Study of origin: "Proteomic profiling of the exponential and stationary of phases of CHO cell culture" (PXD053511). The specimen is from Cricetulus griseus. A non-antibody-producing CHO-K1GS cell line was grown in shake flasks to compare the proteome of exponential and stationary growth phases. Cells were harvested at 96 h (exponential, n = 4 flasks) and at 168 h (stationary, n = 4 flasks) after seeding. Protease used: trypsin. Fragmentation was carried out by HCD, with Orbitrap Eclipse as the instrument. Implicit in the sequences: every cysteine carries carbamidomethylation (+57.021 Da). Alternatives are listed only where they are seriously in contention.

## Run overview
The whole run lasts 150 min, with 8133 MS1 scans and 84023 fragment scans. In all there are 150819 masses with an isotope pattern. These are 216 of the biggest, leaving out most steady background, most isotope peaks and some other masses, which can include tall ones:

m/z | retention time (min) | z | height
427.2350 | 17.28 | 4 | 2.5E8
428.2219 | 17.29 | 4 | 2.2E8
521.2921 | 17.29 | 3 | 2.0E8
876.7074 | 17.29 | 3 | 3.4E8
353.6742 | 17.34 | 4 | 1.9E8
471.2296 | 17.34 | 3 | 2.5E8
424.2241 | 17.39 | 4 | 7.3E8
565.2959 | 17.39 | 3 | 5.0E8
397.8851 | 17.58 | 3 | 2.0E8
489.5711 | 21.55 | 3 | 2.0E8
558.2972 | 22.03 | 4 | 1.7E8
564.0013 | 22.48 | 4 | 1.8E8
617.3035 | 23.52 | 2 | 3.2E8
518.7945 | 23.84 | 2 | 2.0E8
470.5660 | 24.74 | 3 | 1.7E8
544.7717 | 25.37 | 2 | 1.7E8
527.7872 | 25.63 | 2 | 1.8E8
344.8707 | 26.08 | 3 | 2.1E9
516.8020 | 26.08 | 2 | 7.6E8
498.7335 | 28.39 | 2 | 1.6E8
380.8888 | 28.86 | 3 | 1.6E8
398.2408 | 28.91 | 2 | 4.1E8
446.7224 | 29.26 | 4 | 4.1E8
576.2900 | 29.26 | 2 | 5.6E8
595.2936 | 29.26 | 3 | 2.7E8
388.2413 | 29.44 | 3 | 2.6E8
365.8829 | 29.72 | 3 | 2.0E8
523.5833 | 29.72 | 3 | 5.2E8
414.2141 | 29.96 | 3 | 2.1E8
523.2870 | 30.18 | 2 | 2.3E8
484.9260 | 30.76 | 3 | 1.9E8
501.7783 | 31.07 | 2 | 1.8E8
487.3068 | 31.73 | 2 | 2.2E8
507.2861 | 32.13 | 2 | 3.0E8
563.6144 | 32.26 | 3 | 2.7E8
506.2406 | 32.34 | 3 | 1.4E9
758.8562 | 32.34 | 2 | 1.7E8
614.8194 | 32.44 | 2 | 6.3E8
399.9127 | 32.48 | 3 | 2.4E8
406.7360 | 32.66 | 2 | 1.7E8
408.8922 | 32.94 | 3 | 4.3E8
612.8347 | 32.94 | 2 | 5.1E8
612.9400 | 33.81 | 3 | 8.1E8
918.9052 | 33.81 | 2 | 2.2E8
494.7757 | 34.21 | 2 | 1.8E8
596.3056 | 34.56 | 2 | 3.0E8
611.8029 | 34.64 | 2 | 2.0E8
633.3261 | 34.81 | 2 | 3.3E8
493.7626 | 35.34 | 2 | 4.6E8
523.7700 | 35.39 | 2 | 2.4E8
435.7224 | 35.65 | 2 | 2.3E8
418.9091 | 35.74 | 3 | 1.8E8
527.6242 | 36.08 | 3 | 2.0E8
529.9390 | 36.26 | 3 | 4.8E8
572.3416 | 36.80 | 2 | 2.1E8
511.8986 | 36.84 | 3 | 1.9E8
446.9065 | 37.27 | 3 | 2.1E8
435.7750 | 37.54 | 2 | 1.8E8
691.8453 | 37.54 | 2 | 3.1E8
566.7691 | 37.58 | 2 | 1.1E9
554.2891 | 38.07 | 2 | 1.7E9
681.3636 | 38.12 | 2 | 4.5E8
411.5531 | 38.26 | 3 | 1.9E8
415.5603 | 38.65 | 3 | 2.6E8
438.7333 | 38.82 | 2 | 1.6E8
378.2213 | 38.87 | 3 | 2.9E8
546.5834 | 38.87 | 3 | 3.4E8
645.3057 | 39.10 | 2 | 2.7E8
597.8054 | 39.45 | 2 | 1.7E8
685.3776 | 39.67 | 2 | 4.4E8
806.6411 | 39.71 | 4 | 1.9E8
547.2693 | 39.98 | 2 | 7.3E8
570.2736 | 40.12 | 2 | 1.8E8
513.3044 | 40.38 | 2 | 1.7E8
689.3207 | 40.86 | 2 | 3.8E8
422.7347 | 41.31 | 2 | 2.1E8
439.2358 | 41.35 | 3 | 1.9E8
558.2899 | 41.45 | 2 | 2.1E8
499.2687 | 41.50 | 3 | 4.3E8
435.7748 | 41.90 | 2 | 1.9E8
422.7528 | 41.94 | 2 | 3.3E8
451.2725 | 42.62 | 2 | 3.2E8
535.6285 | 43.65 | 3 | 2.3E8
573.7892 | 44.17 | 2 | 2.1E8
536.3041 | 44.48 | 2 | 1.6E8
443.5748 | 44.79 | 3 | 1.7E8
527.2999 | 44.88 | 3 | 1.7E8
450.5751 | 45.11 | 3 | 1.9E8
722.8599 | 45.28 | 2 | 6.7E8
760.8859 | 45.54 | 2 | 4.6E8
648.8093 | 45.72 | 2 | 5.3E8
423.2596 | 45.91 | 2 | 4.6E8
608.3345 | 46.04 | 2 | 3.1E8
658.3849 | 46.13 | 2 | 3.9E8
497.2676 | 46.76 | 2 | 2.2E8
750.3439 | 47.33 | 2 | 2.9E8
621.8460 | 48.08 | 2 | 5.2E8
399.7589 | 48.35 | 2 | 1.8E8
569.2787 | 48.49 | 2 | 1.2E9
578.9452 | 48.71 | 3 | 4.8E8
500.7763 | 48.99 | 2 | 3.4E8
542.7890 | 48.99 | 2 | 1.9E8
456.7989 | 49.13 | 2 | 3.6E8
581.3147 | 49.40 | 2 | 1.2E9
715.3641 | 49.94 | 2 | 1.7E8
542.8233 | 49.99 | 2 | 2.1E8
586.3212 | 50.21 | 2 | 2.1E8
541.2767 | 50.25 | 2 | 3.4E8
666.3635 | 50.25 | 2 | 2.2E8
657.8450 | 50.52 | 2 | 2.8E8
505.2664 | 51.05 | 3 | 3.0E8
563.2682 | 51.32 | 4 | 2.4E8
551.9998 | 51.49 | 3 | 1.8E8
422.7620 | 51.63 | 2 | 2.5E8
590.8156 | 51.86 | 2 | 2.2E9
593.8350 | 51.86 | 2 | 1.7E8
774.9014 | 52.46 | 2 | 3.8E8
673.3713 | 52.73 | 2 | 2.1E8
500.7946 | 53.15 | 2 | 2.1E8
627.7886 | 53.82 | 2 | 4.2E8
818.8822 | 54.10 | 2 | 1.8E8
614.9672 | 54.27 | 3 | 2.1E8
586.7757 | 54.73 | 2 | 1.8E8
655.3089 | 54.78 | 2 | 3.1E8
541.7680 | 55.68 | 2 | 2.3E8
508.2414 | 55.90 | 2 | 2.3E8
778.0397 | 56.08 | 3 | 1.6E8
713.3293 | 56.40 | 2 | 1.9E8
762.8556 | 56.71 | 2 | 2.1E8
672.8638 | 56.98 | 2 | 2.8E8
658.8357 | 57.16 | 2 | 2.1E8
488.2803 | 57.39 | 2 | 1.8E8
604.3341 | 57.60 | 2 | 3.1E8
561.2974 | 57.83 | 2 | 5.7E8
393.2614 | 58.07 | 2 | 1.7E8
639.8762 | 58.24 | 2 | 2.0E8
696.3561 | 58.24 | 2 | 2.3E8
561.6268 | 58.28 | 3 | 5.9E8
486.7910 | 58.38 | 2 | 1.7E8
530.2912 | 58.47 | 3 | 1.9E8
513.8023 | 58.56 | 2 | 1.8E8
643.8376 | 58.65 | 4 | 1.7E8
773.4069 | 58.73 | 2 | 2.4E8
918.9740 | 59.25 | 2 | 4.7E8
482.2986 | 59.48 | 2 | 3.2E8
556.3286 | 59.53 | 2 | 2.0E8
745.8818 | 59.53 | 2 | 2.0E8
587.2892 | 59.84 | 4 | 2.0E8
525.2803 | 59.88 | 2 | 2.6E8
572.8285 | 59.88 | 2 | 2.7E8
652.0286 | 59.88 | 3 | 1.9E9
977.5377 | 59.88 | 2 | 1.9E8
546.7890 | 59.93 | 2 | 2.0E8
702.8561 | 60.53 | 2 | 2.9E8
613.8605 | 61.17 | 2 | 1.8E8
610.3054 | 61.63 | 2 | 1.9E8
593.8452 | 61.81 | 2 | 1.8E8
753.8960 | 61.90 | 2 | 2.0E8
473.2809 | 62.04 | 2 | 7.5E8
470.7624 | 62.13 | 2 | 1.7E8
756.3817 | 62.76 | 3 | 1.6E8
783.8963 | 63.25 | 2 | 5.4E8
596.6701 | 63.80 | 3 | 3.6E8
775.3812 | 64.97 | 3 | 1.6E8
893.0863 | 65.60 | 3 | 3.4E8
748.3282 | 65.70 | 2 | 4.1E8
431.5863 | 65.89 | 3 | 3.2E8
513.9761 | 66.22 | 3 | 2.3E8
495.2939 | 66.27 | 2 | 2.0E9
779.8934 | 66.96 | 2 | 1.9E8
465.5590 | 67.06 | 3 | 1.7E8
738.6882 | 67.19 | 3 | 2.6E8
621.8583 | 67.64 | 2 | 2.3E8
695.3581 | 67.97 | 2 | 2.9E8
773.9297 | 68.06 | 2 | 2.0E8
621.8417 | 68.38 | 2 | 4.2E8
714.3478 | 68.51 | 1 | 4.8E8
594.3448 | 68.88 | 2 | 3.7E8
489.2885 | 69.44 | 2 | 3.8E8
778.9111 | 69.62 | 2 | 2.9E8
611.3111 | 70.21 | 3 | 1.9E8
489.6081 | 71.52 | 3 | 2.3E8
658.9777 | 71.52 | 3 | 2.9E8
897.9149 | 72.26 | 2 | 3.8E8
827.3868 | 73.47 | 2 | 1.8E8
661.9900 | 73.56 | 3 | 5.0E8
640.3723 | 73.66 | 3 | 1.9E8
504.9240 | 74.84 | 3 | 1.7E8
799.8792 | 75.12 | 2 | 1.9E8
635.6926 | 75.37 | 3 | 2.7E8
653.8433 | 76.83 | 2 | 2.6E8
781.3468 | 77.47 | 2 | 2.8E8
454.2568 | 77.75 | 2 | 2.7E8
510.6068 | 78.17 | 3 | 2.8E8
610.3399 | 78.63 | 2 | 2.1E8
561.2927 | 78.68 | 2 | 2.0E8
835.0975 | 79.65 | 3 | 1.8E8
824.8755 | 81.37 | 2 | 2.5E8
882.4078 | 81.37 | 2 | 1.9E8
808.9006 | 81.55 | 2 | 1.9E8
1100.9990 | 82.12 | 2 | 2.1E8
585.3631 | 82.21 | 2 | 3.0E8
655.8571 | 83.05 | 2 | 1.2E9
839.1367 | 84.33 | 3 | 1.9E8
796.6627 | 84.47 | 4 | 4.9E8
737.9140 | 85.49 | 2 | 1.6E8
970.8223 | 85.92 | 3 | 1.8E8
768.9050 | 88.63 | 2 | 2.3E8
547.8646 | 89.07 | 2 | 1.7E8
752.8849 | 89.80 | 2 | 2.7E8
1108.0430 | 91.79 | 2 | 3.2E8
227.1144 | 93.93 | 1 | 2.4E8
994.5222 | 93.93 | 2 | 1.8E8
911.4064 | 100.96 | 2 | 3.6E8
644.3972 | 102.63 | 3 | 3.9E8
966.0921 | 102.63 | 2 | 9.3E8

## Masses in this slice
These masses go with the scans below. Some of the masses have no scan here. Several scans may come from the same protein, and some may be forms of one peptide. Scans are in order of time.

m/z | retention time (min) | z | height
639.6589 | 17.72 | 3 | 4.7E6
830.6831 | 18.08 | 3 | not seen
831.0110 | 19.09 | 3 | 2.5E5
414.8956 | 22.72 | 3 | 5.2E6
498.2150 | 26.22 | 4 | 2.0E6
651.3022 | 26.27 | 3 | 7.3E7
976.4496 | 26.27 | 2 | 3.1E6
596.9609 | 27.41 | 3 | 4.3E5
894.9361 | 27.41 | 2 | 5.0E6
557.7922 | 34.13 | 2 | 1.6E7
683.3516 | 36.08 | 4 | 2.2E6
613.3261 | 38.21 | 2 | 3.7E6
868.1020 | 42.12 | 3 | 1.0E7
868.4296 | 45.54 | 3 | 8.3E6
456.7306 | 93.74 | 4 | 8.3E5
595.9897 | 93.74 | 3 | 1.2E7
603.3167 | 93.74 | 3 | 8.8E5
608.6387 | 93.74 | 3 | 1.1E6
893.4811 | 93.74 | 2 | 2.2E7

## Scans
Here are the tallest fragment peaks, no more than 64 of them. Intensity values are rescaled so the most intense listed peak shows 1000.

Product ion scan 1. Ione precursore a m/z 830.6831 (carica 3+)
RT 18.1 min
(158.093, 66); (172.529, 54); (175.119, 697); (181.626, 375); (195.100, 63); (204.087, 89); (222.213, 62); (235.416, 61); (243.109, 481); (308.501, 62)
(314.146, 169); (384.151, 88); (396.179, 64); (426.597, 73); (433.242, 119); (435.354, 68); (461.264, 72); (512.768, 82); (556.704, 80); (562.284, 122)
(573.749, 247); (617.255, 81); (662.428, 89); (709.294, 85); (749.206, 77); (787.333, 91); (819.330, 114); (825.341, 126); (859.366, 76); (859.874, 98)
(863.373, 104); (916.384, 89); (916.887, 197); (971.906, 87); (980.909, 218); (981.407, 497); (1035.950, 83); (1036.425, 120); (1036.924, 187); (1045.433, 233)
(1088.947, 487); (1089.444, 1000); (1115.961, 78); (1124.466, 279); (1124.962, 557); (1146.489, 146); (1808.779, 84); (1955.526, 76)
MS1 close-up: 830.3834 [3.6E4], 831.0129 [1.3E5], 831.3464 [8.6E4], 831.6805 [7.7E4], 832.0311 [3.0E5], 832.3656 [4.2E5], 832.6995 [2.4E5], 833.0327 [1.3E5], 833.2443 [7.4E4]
Matched peaks:
* 433.242 = y4
* 562.284 = y5
* 863.373 = y8
* 1146.489 = y11
* 573.749 = y11^2
* 916.384 = y18^2
* 980.909 = y19^2
* 1045.433 = y20^2
* 1088.947 = y21^2
* 1124.466 = y22^2
* 243.109 = b3
* 314.146 = b4
* 971.906 = y19-H2O^2
* 1036.425 = y20-H2O^2
* 1036.924 = y20-NH3^2
* 1115.961 = y22-NH3^2
* 384.151 = b5-NH3
* 981.407 = y19^2+i
* 1089.444 = y21^2+i
* 1124.962 = y22^2+i
Call: GGQASEEDADRNGGPGEDADEGQTK (probable, 90%)
Protein: Cell growth-regulating nucleolar protein (Lyar, G3GWE6)

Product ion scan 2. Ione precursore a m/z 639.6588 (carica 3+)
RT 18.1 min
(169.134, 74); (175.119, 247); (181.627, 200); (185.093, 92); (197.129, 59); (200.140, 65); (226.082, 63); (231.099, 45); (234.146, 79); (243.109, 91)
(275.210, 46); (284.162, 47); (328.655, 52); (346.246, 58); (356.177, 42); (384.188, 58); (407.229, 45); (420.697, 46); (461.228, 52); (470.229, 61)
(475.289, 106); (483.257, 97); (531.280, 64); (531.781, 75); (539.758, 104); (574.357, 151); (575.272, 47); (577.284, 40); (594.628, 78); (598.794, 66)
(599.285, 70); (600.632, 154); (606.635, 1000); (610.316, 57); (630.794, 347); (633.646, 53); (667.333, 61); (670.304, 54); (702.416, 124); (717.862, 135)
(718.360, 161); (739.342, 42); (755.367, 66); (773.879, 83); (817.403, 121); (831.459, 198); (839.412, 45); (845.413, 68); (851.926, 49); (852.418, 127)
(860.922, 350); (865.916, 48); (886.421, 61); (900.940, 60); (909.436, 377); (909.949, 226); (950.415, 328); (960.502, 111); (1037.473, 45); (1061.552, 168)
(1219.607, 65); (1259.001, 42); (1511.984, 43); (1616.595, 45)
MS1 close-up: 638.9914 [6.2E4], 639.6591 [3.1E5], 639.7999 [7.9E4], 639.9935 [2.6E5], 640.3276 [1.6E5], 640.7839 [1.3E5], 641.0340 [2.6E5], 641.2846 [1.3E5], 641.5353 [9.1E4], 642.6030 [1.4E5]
Matched peaks:
* 275.210 = y2
* 346.246 = y3
* 475.289 = y4
* 574.357 = y5
* 702.416 = y6
* 831.459 = y7
* 960.502 = y8
* 1061.552 = y9
* 531.280 = y9^2
* 1219.607 = y11
* 610.316 = y11^2
* 667.333 = y12^2
* 717.862 = y13^2
* 817.403 = y15^2
* 860.922 = y16^2
* 606.635 = y17^3
* 197.129 = b2
* 284.162 = b3
* 483.257 = b5
* 755.367 = b8
* 407.229 = y7-H2O^2
* 851.926 = y16-H2O^2
* 852.418 = y16-NH3^2
* 900.940 = y17-NH3^2
* 169.134 = a2
* 633.646 = precursor-H2O^3
* 384.188 = int(PSAQ)
* 531.781 = y9^2+i
* 718.360 = y13^2+i
Call: VPSAQTNGTTEEQVEAKK (confident, 99%)
Protein: Cell growth-regulating nucleolar protein (Lyar, G3GWE6)

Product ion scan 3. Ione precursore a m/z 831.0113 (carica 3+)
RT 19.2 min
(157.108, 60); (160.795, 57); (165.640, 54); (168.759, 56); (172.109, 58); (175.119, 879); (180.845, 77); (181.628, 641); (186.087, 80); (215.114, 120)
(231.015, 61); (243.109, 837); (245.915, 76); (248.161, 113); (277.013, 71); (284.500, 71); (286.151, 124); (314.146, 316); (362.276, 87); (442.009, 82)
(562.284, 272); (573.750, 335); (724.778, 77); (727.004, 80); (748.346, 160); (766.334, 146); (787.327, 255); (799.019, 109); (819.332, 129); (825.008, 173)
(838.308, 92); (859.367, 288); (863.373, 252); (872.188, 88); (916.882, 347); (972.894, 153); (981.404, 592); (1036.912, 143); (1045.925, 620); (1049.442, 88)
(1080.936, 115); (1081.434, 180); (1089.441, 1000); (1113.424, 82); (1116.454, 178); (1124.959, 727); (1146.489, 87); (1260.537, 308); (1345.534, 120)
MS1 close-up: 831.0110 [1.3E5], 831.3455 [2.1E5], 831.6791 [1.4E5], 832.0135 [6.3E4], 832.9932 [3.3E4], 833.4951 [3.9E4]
Relative to scan 1, this peptide measures about 0.98 Da heavier. Shared peaks include scan 1's b3, b4, y5, y8, y11 and y11^2. Shifted by that mass, divided by the ion's charge: scan 1's y18^2 to 916.882, y19^2 to 981.404, y20^2 to 1045.925, y21^2 to 1089.441, y22^2 to 1124.959.
Matched peaks:
* 248.161 = y2
* 562.284 = y5
* 748.346 = y7
* 863.373 = y8
* 1049.442 = y10
* 1146.489 = y11
* 573.750 = y11^2
* 1260.537 = y13
* 766.334 = y15^2
* 859.367 = y17^2
* 916.882 = y18^2
* 981.404 = y19^2
* 1045.925 = y20^2
* 1089.441 = y21^2
* 1124.959 = y22^2
* 243.109 = b3
* 314.146 = b4
* 1116.454 = b11
* 1345.534 = b14
* 972.894 = y19-NH3^2
* 1036.912 = y20-H2O^2
* 1080.936 = y21-NH3^2
* 1113.424 = b23-H2O^2
* 215.114 = a3
* 286.151 = a4
* 825.008 = precursor-H2O^3
* 186.087 = int(GQ)
* 1081.434 = y21-NH3^2+i
Call: GGQASEEDADRN[Deamidated]GGPGEDADEGQTK (confident, 98%)
Protein: Cell growth-regulating nucleolar protein (Lyar, G3GWE6)

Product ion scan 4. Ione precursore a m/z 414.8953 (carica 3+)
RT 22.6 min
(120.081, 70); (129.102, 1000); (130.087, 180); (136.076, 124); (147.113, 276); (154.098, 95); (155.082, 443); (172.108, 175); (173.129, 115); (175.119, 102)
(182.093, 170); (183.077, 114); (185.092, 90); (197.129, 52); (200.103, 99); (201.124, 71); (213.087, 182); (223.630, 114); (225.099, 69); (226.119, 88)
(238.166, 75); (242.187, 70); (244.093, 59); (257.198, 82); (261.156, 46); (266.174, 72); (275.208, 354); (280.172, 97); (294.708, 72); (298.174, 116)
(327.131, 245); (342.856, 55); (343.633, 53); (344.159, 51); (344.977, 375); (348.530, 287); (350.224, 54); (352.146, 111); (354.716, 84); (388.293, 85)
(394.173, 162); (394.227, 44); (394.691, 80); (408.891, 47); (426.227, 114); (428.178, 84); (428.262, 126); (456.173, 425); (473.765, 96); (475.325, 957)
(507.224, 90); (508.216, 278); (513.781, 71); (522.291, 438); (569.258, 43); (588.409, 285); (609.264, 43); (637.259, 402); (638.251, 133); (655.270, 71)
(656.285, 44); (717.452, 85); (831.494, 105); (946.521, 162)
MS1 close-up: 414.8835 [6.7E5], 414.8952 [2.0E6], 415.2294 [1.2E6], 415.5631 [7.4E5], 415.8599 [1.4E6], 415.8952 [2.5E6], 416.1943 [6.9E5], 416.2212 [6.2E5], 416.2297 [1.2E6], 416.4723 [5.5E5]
Matched peaks:
* 147.113 = y1
* 275.208 = y2
* 388.293 = y3
* 475.325 = y4
* 238.166 = y4^2
* 588.409 = y5
* 294.708 = y5^2
* 717.452 = y6
* 831.494 = y7
* 946.521 = y8
* 473.765 = y8^2
* 522.291 = y9^2
* 348.530 = y9^3
* 200.103 = b2
* 655.270 = b6
* 129.102 = y1-H2O
* 130.087 = y1-NH3
* 257.198 = y2-H2O
* 350.224 = y6-H2O^2
* 513.781 = y9-NH3^2
* 182.093 = b2-H2O
* 183.077 = b2-NH3
* 394.173 = b4-H2O
* 508.216 = b5-H2O
* 637.259 = b6-H2O
* 172.108 = a2
* 408.891 = precursor-H2O^3
* 173.129 = int(IS-CO)
* 185.092 = int(PD-CO)
* 201.124 = int(IS)
* 213.087 = int(PD)
* 242.187 = int(IK)
* 244.093 = int(NE)
* 327.131 = int(PDN)
* 456.173 = int(PDNE)
* 569.258 = int(PDNEI)
Call: QAPDNEISIKK (confident, 99%)
Protein: Cell growth-regulating nucleolar protein (Lyar, G3GWE6)

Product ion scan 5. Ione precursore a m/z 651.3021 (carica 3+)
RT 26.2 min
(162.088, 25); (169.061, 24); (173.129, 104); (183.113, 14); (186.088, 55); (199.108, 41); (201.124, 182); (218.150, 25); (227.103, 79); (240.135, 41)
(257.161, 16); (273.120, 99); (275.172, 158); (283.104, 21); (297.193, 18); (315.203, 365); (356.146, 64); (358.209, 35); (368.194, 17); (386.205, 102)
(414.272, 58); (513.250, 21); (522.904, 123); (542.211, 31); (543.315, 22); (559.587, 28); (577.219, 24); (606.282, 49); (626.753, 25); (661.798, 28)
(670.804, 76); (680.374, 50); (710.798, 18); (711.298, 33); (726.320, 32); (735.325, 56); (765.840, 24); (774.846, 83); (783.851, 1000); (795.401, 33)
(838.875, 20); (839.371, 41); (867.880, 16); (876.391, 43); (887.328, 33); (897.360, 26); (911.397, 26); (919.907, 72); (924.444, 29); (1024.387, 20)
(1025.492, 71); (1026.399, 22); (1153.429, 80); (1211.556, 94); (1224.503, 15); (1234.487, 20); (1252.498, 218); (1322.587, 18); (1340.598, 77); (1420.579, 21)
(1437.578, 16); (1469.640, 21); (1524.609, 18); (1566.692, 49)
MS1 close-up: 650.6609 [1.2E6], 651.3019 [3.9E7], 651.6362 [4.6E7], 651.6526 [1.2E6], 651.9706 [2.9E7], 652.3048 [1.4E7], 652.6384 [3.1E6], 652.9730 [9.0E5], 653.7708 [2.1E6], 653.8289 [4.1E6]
Matched peaks:
* 218.150 = y2
* 315.203 = y3
* 414.272 = y4
* 543.315 = y5
* 680.374 = y6
* 795.401 = y7
* 924.444 = y8
* 1025.492 = y9
* 513.250 = y9^2
* 1211.556 = y11
* 606.282 = y11^2
* 1340.598 = y12
* 670.804 = y12^2
* 1469.640 = y13
* 735.325 = y13^2
* 1566.692 = y14
* 783.851 = y14^2
* 876.391 = y16^2
* 919.907 = y17^2
* 201.124 = b2
* 386.205 = b4
* 867.880 = b16^2
* 297.193 = y3-H2O
* 1322.587 = y12-H2O
* 661.798 = y12-H2O^2
* 726.320 = y13-H2O^2
* 774.846 = y14-H2O^2
* 838.875 = y15-H2O^2
* 839.371 = y15-NH3^2
* 911.397 = y17-NH3^2
* 183.113 = b2-H2O
* 240.135 = b3-H2O
* 368.194 = b4-H2O
* 173.129 = a2
* 358.209 = a4
* 186.088 = int(GQ)
* 199.108 = int(PE-CO)
* 227.103 = int(PE)
* 273.120 = int(SGQ)
* 356.146 = int(PEE)
* 542.211 = int(PEEGE)
Call: LSGQPEEGETEDHEVPAK (confident, 99%)
Protein: Cell growth-regulating nucleolar protein (Lyar, G3GWE6)

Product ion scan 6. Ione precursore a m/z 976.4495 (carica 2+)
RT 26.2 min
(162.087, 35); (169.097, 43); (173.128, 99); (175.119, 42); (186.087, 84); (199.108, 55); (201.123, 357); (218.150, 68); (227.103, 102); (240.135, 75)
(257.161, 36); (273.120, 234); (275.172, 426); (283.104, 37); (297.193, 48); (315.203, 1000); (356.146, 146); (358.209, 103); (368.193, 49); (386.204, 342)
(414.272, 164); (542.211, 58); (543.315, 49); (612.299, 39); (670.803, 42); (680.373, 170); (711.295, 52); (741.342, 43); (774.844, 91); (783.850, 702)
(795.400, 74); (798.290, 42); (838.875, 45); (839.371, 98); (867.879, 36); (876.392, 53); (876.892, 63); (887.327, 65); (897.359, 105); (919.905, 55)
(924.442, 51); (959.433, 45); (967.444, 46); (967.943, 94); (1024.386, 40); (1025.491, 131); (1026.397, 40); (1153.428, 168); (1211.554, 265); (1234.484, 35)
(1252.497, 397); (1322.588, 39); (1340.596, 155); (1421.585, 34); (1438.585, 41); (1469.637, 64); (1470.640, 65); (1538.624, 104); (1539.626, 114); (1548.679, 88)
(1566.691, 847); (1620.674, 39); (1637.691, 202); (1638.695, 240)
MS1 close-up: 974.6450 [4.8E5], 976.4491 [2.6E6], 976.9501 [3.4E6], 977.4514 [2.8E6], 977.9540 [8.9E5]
The same neutral mass as scan 5, at another charge and at about the same time. Shared peaks include that scan's y11, y12, y12^2, y13, y14, y14^2, y16^2 and y17^2.
Matched peaks:
* 218.150 = y2
* 315.203 = y3
* 414.272 = y4
* 543.315 = y5
* 680.373 = y6
* 795.400 = y7
* 924.442 = y8
* 1025.491 = y9
* 1211.554 = y11
* 1340.596 = y12
* 670.803 = y12^2
* 1469.637 = y13
* 1566.691 = y14
* 783.850 = y14^2
* 876.392 = y16^2
* 919.905 = y17^2
* 201.123 = b2
* 386.204 = b4
* 612.299 = b6
* 741.342 = b7
* 1538.624 = b14
* 1637.691 = b15
* 867.879 = b16^2
* 297.193 = y3-H2O
* 1322.588 = y12-H2O
* 1548.679 = y14-H2O
* 774.844 = y14-H2O^2
* 838.875 = y15-H2O^2
* 839.371 = y15-NH3^2
* 240.135 = b3-H2O
* 368.193 = b4-H2O
* 1620.674 = b15-NH3
* 173.128 = a2
* 358.209 = a4
* 967.444 = precursor-H2O^2
* 967.943 = precursor-NH3^2
* 169.097 = int(PA)
* 186.087 = int(GQ)
* 199.108 = int(PE-CO)
* 227.103 = int(PE)
* 273.120 = int(SGQ)
* 356.146 = int(PEE)
* 542.211 = int(PEEGE)
* 876.892 = y16^2+i
* 1470.640 = y13+i
* 1539.626 = b14+i
* 1638.695 = b15+i
Call: LSGQPEEGETEDHEVPAK (confident, 99%)
Protein: Cell growth-regulating nucleolar protein (Lyar, G3GWE6)

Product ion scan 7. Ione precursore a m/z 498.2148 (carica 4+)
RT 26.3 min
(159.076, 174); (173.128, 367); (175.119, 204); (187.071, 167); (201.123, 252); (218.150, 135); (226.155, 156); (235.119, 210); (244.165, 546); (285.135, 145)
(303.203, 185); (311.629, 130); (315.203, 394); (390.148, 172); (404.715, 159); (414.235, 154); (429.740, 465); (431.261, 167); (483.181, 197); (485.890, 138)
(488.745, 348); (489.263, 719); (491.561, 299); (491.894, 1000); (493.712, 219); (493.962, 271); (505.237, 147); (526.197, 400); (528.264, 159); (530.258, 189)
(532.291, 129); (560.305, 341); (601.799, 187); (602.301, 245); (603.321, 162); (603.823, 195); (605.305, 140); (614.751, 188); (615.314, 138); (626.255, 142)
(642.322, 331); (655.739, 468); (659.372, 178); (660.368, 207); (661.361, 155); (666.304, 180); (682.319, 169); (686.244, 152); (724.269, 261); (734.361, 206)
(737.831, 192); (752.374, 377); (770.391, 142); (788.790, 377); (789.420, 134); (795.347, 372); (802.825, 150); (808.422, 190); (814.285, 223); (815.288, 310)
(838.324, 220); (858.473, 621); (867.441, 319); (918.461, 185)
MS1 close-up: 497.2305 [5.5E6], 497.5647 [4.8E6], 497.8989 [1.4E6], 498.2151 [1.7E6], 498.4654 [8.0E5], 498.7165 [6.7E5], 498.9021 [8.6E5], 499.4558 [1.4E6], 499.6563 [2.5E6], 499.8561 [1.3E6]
Matched peaks:
* 218.150 = y2
* 315.203 = y3
* 802.825 = y14^2
* 626.255 = y17^3
* 201.123 = b2
* 724.269 = b13^2
* 788.790 = b14^2
* 838.324 = b15^2
* 173.128 = a2
* 493.712 = precursor-H2O^4
* 493.962 = precursor-NH3^4
Call: LSGQPEEGETEDHEVPAK, carrying a calcium ion in place of two protons (+37.947 Da) at an undetermined site (unlikely, 35%)
Protein: Cell growth-regulating nucleolar protein (Lyar, G3GWE6), if the peptide is right

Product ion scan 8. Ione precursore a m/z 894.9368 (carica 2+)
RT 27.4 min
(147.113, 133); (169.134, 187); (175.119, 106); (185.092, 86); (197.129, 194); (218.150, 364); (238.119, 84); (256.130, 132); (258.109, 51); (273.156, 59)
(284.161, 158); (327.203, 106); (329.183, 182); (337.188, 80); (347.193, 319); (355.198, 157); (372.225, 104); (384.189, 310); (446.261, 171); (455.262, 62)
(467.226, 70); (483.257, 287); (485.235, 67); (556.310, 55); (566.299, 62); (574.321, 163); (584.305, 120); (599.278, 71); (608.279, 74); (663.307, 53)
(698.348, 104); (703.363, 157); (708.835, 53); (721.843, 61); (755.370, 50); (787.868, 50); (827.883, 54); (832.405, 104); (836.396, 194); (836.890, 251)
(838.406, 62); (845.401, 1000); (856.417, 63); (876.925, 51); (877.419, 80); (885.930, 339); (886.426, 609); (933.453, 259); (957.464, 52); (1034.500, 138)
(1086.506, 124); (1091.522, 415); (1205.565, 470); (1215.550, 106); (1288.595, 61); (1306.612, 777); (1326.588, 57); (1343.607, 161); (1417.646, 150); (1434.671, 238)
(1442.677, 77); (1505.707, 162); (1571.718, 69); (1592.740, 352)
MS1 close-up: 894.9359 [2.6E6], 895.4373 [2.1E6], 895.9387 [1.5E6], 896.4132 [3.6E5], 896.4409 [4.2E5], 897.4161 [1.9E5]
Compared with scan 2, the neutral mass is about 128.10 Da lighter. Shared peaks include scan 2's b2, b3, b5 and b8. Moved by the same mass: scan 2's y2 to 147.113 (y1 here), y3 to 218.150 (y2 here), y4 to 347.193 (y3 here), y5 to 446.261 (y4 here), y6 to 574.321 (y5 here).
Matched peaks:
* 147.113 = y1
* 218.150 = y2
* 347.193 = y3
* 446.261 = y4
* 574.321 = y5
* 703.363 = y6
* 832.405 = y7
* 933.453 = y8
* 467.226 = y8^2
* 1034.500 = y9
* 1091.522 = y10
* 1205.565 = y11
* 1306.612 = y12
* 1434.671 = y13
* 1505.707 = y14
* 1592.740 = y15
* 845.401 = y16^2
* 197.129 = b2
* 284.161 = b3
* 355.198 = b4
* 483.257 = b5
* 584.305 = b6
* 698.348 = b7
* 755.370 = b8
* 856.417 = b9
* 957.464 = b10
* 1086.506 = b11
* 1215.550 = b12
* 1343.607 = b13
* 1442.677 = b14
* 1571.718 = b15
* 329.183 = y3-H2O
* 556.310 = y5-H2O
* 1288.595 = y12-H2O
* 1417.646 = y13-NH3
* 708.835 = y13-H2O^2
* 787.868 = y15-H2O^2
* 836.396 = y16-H2O^2
* 836.890 = y16-NH3^2
* 337.188 = b4-H2O
* 566.299 = b6-H2O
* 838.406 = b9-H2O
* 1326.588 = b13-NH3
* 169.134 = a2
* 327.203 = a4
* 455.262 = a5
* 885.930 = precursor-H2O^2
* 886.426 = precursor-NH3^2
* 185.092 = int(PS)
* 238.119 = int(PSA-H2O)
* 256.130 = int(PSA)
* 258.109 = int(EQ)
* 384.189 = int(PSAQ)
* 485.235 = int(PSAQT)
* 599.278 = int(PSAQTN)
Call: VPSAQTNGTTEEQVEAK (confident, 99%)
Protein: Cell growth-regulating nucleolar protein (Lyar, G3GWE6)

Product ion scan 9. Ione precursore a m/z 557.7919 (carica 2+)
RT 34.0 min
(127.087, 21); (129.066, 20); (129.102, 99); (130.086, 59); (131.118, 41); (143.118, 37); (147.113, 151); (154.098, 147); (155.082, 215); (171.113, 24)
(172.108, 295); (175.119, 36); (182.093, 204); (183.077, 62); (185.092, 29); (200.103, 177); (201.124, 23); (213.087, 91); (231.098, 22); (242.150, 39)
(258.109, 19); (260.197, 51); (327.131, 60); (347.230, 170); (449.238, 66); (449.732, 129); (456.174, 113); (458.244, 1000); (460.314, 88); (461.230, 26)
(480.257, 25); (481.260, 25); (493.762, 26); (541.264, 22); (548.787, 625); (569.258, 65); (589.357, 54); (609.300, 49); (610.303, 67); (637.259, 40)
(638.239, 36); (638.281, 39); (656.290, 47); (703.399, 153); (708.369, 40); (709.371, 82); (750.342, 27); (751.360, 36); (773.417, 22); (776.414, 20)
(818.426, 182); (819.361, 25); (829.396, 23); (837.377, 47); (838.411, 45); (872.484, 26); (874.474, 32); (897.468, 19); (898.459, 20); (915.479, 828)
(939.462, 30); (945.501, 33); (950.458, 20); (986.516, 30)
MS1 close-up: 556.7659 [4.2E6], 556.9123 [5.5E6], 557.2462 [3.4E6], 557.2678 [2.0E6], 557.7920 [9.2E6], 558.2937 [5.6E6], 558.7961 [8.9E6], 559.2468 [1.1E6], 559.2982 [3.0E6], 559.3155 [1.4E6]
Relative to scan 4, the neutral mass is about 128.09 Da lighter. Recurring here: scan 4's b2 and y1. Shifted by that mass: scan 4's y3 to 260.197 (y2 here), y4 to 347.230 (y3 here), y5 to 460.314 (y4 here), y6 to 589.357 (y5 here), y7 to 703.399 (y6 here).
Matched peaks:
* 147.113 = y1
* 260.197 = y2
* 347.230 = y3
* 460.314 = y4
* 589.357 = y5
* 703.399 = y6
* 818.426 = y7
* 915.479 = y8
* 458.244 = y8^2
* 986.516 = y9
* 493.762 = y9^2
* 200.103 = b2
* 129.102 = y1-H2O
* 130.086 = y1-NH3
* 897.468 = y8-H2O
* 898.459 = y8-NH3
* 449.238 = y8-H2O^2
* 449.732 = y8-NH3^2
* 182.093 = b2-H2O
* 183.077 = b2-NH3
* 637.259 = b6-H2O
* 638.239 = b6-NH3
* 750.342 = b7-H2O
* 837.377 = b8-H2O
* 950.458 = b9-H2O
* 172.108 = a2
* 548.787 = precursor-H2O^2
* 185.092 = int(PD-CO)
* 201.124 = int(IS)
* 213.087 = int(PD)
* 327.131 = int(PDN)
* 456.174 = int(PDNE)
* 569.258 = int(PDNEI)
* 656.290 = int(PDNEIS)
Call: QAPDNEISIK (confident, 99%)
Protein: Cell growth-regulating nucleolar protein (Lyar, G3GWE6)

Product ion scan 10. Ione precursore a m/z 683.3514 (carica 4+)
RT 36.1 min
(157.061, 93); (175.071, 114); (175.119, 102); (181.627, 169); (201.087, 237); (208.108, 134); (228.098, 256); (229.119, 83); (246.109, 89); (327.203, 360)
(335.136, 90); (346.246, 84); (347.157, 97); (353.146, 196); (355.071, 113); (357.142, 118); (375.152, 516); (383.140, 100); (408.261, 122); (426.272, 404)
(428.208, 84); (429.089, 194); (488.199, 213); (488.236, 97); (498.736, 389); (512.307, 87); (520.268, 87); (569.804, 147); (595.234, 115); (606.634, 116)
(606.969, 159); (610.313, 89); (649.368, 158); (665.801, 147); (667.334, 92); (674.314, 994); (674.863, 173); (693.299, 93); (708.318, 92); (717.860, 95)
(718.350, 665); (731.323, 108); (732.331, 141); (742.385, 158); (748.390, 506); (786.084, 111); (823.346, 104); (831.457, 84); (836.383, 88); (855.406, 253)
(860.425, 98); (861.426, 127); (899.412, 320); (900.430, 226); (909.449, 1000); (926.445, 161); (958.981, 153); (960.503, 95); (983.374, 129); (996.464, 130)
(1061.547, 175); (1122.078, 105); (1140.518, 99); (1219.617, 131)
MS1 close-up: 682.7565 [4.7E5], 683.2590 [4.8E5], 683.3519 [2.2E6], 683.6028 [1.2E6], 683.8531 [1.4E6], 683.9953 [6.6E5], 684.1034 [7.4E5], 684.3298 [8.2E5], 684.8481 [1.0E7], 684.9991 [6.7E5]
Compared with scan 2, this peptide measures about 813.42 Da heavier. Recurring here: scan 2's y7, y8, y9, y11, y11^2, y12^2, y13^2 and y17^3.
Matched peaks:
* 346.246 = y3
* 831.457 = y7
* 960.503 = y8
* 1061.547 = y9
* 1219.617 = y11
* 610.313 = y11^2
* 667.334 = y12^2
* 717.860 = y13^2
* 909.449 = y17^2
* 606.634 = y17^3
* 958.981 = y18^2
* 1122.078 = y21^2
* 748.390 = y21^3
* 786.084 = y22^3
* 175.071 = b2
* 246.109 = b3
* 375.152 = b4
* 488.236 = b5
* 157.061 = b2-H2O
* 228.098 = b3-H2O
* 357.142 = b4-H2O
* 347.157 = a4
* 327.203 = int(PTK)
* 426.272 = int(PTKV)
* 488.199 = int(TEEQ)
* 606.969 = y17^3+i
Call: SSAEIPTKVPSAQTNGTTEEQVEAKK (confident, 99%)
Protein: Cell growth-regulating nucleolar protein (Lyar, G3GWE6)

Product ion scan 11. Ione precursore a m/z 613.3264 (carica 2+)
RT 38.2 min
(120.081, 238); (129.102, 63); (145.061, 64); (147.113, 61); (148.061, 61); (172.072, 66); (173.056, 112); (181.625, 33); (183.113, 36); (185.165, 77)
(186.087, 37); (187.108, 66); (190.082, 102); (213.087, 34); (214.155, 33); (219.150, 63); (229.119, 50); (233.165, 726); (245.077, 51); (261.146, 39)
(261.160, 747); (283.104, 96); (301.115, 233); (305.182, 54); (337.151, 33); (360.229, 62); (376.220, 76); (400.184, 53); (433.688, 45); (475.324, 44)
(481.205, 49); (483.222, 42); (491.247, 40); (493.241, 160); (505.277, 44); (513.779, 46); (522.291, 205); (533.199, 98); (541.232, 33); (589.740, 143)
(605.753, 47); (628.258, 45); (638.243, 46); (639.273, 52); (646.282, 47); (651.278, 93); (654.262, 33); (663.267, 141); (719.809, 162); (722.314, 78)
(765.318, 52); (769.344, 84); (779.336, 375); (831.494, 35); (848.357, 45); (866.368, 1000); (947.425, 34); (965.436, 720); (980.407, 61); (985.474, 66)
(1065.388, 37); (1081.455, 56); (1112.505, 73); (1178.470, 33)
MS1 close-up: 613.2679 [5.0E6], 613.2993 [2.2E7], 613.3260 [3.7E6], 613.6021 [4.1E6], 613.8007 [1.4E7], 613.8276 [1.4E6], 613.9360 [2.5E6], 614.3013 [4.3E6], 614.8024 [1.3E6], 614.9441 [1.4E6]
Against scan 4, this peptide measures about 17.03 Da lighter. Shared peaks include scan 4's y1, y4, y7 and y9^2. Shifted by that mass: scan 4's b6 to 638.243.
Matched peaks:
* 147.113 = y1
* 475.324 = y4
* 831.494 = y7
* 522.291 = y9^2
* 638.243 = b6
* 129.102 = y1-H2O
* 513.779 = y9-NH3^2
Call: [Gln->pyro-Glu]-QAPDNEISIKK (probable, 90%)
Protein: Cell growth-regulating nucleolar protein (Lyar, G3GWE6)
Further peaks fit a co-eluting peptide: LFVSGACDASAK/2 at m/z 613.30, with b2 261.160, y3 305.182, b3 360.229, y4 376.220, y5 491.247, y6 651.278, y7 722.314, y8 779.336, y9 866.368, y10 965.436, y11 1112.505

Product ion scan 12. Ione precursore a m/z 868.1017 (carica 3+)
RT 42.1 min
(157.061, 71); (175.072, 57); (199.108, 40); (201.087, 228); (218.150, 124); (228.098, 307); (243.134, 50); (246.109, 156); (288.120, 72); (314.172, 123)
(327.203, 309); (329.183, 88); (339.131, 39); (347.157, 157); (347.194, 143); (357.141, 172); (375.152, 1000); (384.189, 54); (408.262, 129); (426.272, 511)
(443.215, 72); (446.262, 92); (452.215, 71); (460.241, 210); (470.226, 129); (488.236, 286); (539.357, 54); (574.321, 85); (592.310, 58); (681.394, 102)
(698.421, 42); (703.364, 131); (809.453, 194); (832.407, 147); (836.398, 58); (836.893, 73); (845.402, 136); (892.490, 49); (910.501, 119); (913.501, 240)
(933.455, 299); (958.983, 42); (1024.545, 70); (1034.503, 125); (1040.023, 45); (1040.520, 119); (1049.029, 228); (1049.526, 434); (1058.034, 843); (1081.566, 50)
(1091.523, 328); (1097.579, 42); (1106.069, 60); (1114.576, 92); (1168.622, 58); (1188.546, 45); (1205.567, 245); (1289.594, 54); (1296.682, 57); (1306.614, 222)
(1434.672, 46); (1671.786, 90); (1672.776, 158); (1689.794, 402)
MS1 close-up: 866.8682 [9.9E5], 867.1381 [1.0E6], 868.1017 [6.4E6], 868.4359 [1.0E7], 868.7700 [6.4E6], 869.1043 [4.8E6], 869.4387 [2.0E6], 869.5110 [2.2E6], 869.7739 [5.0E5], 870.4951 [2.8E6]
Against scan 10, this peptide measures about 128.09 Da lighter. Shared peaks include that scan's b2, b3, b4 and b5. Shifted by that mass: scan 10's y3 to 218.150 (y2 here), y7 to 703.364 (y6 here), y8 to 832.407 (y7 here), y9 to 933.455 (y8 here), y11 to 1091.523 (y10 here).
Matched peaks:
* 218.150 = y2
* 347.194 = y3
* 446.262 = y4
* 574.321 = y5
* 703.364 = y6
* 832.407 = y7
* 933.455 = y8
* 1034.503 = y9
* 1091.523 = y10
* 1205.567 = y11
* 1306.614 = y12
* 1434.672 = y13
* 1689.794 = y16
* 845.402 = y16^2
* 958.983 = y18^2
* 1058.034 = y20^2
* 1114.576 = y21^2
* 175.072 = b2
* 246.109 = b3
* 375.152 = b4
* 488.236 = b5
* 913.501 = b9
* 1097.579 = b11
* 1168.622 = b12
* 1296.682 = b13
* 329.183 = y3-H2O
* 1188.546 = y11-NH3
* 1289.594 = y12-NH3
* 1671.786 = y16-H2O
* 1672.776 = y16-NH3
* 836.398 = y16-H2O^2
* 836.893 = y16-NH3^2
* 1049.029 = y20-H2O^2
* 1049.526 = y20-NH3^2
* 1106.069 = y21-NH3^2
* 157.061 = b2-H2O
* 228.098 = b3-H2O
* 357.141 = b4-H2O
* 470.226 = b5-H2O
* 347.157 = a4
* 460.241 = a5
* 199.108 = int(PT)
* 201.087 = int(AE)
* 243.134 = int(EI)
* 288.120 = int(SAE)
* 314.172 = int(AEI)
* 327.203 = int(PTK)
* 384.189 = int(PSAQ)
* 426.272 = int(PTKV)
Call: SSAEIPTKVPSAQTNGTTEEQVEAK (confident, 99%)
Protein: Cell growth-regulating nucleolar protein (Lyar, G3GWE6)

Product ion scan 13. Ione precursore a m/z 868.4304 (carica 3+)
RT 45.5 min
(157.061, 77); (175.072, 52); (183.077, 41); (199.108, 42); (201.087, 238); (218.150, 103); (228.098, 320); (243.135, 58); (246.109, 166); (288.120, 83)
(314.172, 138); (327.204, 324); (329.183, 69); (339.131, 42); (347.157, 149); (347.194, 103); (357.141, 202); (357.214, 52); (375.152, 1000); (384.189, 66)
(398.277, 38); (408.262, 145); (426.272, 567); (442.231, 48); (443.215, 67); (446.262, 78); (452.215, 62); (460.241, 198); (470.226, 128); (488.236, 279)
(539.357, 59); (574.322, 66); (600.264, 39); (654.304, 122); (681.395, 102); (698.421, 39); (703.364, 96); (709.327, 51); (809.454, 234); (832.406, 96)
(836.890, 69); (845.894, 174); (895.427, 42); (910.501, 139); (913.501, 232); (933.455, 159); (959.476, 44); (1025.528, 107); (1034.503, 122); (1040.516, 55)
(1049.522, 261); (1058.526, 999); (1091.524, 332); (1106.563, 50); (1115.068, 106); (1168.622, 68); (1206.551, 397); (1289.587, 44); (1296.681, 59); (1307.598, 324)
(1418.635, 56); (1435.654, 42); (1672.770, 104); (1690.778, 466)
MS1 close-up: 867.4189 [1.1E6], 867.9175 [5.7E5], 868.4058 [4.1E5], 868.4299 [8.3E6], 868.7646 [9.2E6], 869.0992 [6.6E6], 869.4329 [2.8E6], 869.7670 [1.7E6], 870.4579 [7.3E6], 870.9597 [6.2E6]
Against scan 12, this peptide measures about 0.99 Da heavier. Shared peaks include scan 12's y3, y4, y5, y6, y7, y8, y9 and y10. Moved by the same mass, divided by the ion's charge: scan 12's y11 to 1206.551, y12 to 1307.598, y13 to 1435.654, y16 to 1690.778, y16^2 to 845.894.
Matched peaks:
* 218.150 = y2
* 347.194 = y3
* 446.262 = y4
* 574.322 = y5
* 703.364 = y6
* 832.406 = y7
* 933.455 = y8
* 1034.503 = y9
* 1091.524 = y10
* 1206.551 = y11
* 1307.598 = y12
* 654.304 = y12^2
* 1435.654 = y13
* 1690.778 = y16
* 845.894 = y16^2
* 895.427 = y17^2
* 959.476 = y18^2
* 1058.526 = y20^2
* 1115.068 = y21^2
* 175.072 = b2
* 246.109 = b3
* 375.152 = b4
* 488.236 = b5
* 913.501 = b9
* 1168.622 = b12
* 1296.681 = b13
* 329.183 = y3-H2O
* 1289.587 = y12-H2O
* 1418.635 = y13-NH3
* 709.327 = y13-H2O^2
* 1672.770 = y16-H2O
* 836.890 = y16-H2O^2
* 1049.522 = y20-H2O^2
* 1106.563 = y21-NH3^2
* 157.061 = b2-H2O
* 228.098 = b3-H2O
* 357.141 = b4-H2O
* 470.226 = b5-H2O
* 347.157 = a4
* 460.241 = a5
* 183.077 = int(AE-H2O)
* 199.108 = int(PT)
* 201.087 = int(AE)
* 243.135 = int(EI)
* 288.120 = int(SAE)
* 314.172 = int(AEI)
* 327.204 = int(PTK)
* 384.189 = int(PSAQ)
* 426.272 = int(PTKV)
* 600.264 = int(PSAQTN[Deamidated])
Call: SSAEIPTKVPSAQTN[Deamidated]GTTEEQVEAK (confident, 99%)
Protein: Cell growth-regulating nucleolar protein (Lyar, G3GWE6)

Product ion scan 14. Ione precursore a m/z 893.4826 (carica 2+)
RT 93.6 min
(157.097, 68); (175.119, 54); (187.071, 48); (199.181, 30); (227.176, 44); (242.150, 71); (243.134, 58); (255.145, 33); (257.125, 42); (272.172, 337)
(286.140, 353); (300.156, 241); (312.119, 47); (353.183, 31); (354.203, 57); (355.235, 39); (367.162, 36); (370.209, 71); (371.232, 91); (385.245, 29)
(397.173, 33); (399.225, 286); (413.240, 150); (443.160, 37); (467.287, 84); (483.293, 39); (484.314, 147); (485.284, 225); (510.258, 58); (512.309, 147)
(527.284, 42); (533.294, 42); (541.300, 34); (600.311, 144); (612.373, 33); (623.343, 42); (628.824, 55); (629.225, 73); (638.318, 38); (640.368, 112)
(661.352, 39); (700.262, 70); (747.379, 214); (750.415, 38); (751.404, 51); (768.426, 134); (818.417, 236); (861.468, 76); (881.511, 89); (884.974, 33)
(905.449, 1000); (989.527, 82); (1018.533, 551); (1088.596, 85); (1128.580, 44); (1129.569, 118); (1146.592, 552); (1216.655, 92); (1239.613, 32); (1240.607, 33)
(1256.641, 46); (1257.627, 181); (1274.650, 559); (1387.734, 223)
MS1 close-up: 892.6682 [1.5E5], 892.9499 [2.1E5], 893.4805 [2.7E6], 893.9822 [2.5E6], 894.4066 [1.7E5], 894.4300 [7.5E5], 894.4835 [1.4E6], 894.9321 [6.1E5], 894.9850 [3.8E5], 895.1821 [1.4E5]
Matched peaks:
* 175.119 = y1
* 272.172 = y2
* 485.284 = y4
* 600.311 = y5
* 747.379 = y6
* 818.417 = y7
* 905.449 = y8
* 1018.533 = y9
* 1146.592 = y10
* 1274.650 = y11
* 1387.734 = y12
* 157.097 = b2
* 286.140 = b3
* 399.225 = b4
* 512.309 = b5
* 640.368 = b6
* 768.426 = b7
* 881.511 = b8
* 255.145 = y2-NH3
* 1128.580 = y10-H2O
* 1129.569 = y10-NH3
* 1256.641 = y11-H2O
* 1257.627 = y11-NH3
* 628.824 = y11-H2O^2
* 623.343 = b6-NH3
* 750.415 = b7-H2O
* 751.404 = b7-NH3
* 371.232 = a4
* 484.314 = a5
* 612.373 = a6
* 884.974 = precursor-NH3^2
* 187.071 = int(GE)
* 199.181 = int(LL-CO)
* 227.176 = int(LL)
* 242.150 = int(LQ)
* 243.134 = int(EL)
* 257.125 = int(QQ)
* 300.156 = int(GEL)
* 355.235 = int(LLQ)
* 370.209 = int(LQQ)
* 413.240 = int(GELL)
* 483.293 = int(LLQQ)
Call: VGELLQQISAFDNVPR (confident, 99%)
Protein: Cell growth-regulating nucleolar protein (Lyar, G3GWE6)

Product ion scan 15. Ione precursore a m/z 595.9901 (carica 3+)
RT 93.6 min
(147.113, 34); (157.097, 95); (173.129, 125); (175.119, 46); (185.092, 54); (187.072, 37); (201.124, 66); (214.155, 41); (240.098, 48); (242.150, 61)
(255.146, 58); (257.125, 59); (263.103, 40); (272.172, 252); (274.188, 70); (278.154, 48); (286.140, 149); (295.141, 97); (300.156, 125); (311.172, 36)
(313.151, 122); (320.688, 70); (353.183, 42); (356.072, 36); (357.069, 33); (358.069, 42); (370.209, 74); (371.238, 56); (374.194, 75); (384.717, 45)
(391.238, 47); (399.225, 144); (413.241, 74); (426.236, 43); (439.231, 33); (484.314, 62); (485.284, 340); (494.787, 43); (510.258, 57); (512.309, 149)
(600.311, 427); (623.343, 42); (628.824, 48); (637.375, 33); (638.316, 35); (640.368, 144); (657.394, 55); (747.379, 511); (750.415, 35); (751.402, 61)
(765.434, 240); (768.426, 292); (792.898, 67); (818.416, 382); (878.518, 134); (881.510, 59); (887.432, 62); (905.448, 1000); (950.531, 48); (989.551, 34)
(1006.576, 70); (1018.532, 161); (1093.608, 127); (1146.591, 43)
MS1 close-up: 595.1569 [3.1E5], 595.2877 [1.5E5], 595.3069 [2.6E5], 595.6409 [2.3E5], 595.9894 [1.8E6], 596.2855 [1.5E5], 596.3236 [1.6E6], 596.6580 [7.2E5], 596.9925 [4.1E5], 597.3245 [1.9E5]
Same neutral mass as scan 14, at another charge and at about the same time. Shared peaks include scan 14's y2, y4, y5, y6, y7, y8, y9 and y10.
Matched peaks:
* 175.119 = y1
* 272.172 = y2
* 371.238 = y3
* 485.284 = y4
* 600.311 = y5
* 747.379 = y6
* 374.194 = y6^2
* 818.416 = y7
* 905.448 = y8
* 1018.532 = y9
* 1146.591 = y10
* 157.097 = b2
* 286.140 = b3
* 399.225 = b4
* 512.309 = b5
* 640.368 = b6
* 768.426 = b7
* 881.510 = b8
* 255.146 = y2-NH3
* 887.432 = y8-H2O
* 628.824 = y11-H2O^2
* 623.343 = b6-NH3
* 750.415 = b7-H2O
* 751.402 = b7-NH3
* 950.531 = b9-H2O
* 484.314 = a5
* 173.129 = int(IS-CO)
* 187.072 = int(GE)
* 201.124 = int(IS)
* 214.155 = int(LQ-CO)
* 242.150 = int(LQ)
* 257.125 = int(QQ)
* 263.103 = int(FD)
* 300.156 = int(GEL)
* 311.172 = int(NVP)
* 370.209 = int(LQQ)
* 413.241 = int(GELL)
Call: VGELLQQISAFDNVPR (confident, 99%)
Protein: Cell growth-regulating nucleolar protein (Lyar, G3GWE6)

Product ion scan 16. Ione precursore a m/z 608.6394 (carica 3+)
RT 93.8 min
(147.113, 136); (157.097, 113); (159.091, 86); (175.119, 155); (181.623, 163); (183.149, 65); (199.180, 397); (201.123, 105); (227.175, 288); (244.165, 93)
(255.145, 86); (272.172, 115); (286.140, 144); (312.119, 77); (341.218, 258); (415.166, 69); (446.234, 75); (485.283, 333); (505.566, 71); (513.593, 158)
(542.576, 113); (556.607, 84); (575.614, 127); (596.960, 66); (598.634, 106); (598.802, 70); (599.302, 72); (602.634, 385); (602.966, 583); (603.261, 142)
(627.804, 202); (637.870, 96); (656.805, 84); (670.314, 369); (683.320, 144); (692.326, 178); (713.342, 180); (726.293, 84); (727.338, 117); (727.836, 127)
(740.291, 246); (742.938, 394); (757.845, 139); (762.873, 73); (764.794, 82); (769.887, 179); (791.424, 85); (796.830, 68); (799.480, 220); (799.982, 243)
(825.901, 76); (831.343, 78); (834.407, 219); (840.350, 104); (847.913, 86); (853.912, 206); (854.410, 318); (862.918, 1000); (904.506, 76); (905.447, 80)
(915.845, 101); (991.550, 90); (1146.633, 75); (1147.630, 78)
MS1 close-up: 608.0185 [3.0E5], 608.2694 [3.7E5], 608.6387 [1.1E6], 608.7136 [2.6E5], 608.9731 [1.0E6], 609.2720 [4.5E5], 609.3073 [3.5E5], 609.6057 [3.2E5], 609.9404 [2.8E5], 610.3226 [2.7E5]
Compared with scan 14, this peptide measures about 37.95 Da heavier. The peaks in common include that scan's b2, b3, y1, y2 and y4.
Matched peaks:
* 175.119 = y1
* 272.172 = y2
* 485.283 = y4
* 656.805 = y11^2
* 713.342 = y12^2
* 769.887 = y13^2
* 513.593 = y13^3
* 834.407 = y14^2
* 556.607 = y14^3
* 862.918 = y15^2
* 575.614 = y15^3
* 157.097 = b2
* 286.140 = b3
* 255.145 = y2-NH3
* 825.901 = y14-NH3^2
* 853.912 = y15-H2O^2
* 854.410 = y15-NH3^2
* 602.634 = precursor-H2O^3
* 602.966 = precursor-NH3^3
Call: VGELLQQISAFDNVPR plus a calcium ion in place of two protons (+37.947 Da), site not determined (probable, 90%)
Protein: Cell growth-regulating nucleolar protein (Lyar, G3GWE6)

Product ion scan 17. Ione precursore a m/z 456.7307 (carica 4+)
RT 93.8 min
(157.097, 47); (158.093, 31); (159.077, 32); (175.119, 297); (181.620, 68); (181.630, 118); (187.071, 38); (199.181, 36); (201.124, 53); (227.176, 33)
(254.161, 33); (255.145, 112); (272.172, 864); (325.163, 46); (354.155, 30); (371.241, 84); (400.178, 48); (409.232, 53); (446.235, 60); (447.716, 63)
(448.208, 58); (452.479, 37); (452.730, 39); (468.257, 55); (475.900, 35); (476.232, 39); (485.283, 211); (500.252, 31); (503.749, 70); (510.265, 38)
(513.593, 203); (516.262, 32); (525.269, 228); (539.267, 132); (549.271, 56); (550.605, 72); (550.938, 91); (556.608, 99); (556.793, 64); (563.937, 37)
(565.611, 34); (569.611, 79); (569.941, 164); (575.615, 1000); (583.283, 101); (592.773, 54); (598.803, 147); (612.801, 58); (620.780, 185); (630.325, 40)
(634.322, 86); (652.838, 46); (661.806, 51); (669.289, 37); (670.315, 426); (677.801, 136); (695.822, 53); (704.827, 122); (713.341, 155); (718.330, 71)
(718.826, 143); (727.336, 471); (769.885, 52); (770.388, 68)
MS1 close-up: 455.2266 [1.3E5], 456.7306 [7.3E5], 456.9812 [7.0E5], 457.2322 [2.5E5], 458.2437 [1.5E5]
The same neutral mass as scan 16, in a different charge state and at about the same time. Recurring here: scan 16's b2, y1, y2, y4, y12^2 and y13^2.
Matched peaks:
* 175.119 = y1
* 272.172 = y2
* 371.241 = y3
* 485.283 = y4
* 592.773 = y10^2
* 713.341 = y12^2
* 769.885 = y13^2
* 157.097 = b2
* 158.093 = y1-NH3
* 254.161 = y2-H2O
* 255.145 = y2-NH3
* 468.257 = y4-NH3
* 704.827 = y12-NH3^2
* 770.388 = y13^2+i
Call: VGELLQQISAFDNVPR with a calcium ion in place of two protons (+37.947 Da); the site is not settled (probable, 90%)
Protein: Cell growth-regulating nucleolar protein (Lyar, G3GWE6)

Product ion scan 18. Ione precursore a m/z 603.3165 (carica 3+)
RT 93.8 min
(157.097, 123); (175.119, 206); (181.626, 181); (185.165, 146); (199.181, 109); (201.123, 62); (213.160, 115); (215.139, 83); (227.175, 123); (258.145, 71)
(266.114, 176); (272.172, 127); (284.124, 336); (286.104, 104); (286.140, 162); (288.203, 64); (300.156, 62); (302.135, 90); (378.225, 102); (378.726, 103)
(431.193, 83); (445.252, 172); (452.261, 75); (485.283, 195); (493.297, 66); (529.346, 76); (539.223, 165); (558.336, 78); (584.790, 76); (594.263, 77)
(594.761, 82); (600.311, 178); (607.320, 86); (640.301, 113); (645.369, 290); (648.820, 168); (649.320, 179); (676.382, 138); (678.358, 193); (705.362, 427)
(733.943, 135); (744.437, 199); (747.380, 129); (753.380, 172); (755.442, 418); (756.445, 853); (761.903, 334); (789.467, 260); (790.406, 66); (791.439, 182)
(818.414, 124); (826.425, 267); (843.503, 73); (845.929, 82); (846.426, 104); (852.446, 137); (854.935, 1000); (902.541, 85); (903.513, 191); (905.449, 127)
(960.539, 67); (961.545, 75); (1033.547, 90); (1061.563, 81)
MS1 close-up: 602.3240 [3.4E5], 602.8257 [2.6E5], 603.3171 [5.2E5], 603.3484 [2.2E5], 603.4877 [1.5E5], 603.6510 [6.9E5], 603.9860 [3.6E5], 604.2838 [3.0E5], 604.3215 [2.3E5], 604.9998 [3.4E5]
Matched peaks: no assignments
Call: none found

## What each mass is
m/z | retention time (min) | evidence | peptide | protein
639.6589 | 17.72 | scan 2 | VPSAQTNGTTEEQVEAKK | Lyar
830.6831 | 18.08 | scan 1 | GGQASEEDADRNGGPGEDADEGQTK | Lyar
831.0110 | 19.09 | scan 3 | GGQASEEDADRN[Deamidated]GGPGEDADEGQTK | Lyar
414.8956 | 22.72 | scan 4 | QAPDNEISIKK | Lyar
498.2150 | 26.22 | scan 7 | LSGQPEEGETEDHEVPAK with a calcium ion in place of two protons (+37.947 Da) (unlocalised) (only a guess) | Lyar, if the peptide is right
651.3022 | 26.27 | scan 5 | LSGQPEEGETEDHEVPAK | Lyar
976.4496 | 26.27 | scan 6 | LSGQPEEGETEDHEVPAK | Lyar
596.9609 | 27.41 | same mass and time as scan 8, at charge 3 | VPSAQTNGTTEEQVEAK | Lyar
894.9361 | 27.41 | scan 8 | VPSAQTNGTTEEQVEAK | Lyar
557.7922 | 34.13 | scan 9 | QAPDNEISIK | Lyar
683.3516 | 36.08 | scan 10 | SSAEIPTKVPSAQTNGTTEEQVEAKK | Lyar
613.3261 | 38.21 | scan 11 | [Gln->pyro-Glu]-QAPDNEISIKK | Lyar
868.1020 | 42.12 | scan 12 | SSAEIPTKVPSAQTNGTTEEQVEAK | Lyar
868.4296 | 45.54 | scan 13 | SSAEIPTKVPSAQTN[Deamidated]GTTEEQVEAK | Lyar
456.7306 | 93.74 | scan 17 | VGELLQQISAFDNVPR and a calcium ion in place of two protons (+37.947 Da), position not fixed by the fragments | Lyar
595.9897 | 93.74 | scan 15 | VGELLQQISAFDNVPR | Lyar
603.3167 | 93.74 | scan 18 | no label | -
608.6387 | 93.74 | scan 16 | VGELLQQISAFDNVPR, carrying a calcium ion in place of two protons (+37.947 Da) at an undetermined site | Lyar
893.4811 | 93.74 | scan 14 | VGELLQQISAFDNVPR | Lyar

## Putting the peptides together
- Scans 1, 2, 3, 4, 5, 6, 8, 9, 10, 11, 12, 13, 14, 15, 16 and 17: 9 peptides of Cell growth-regulating nucleolar protein (Lyar, G3GWE6). These scans cover residues 94-109, 156-181, 243-267, 292-309 and 324-334 of its 382 residues. Scan 7 may belong here too.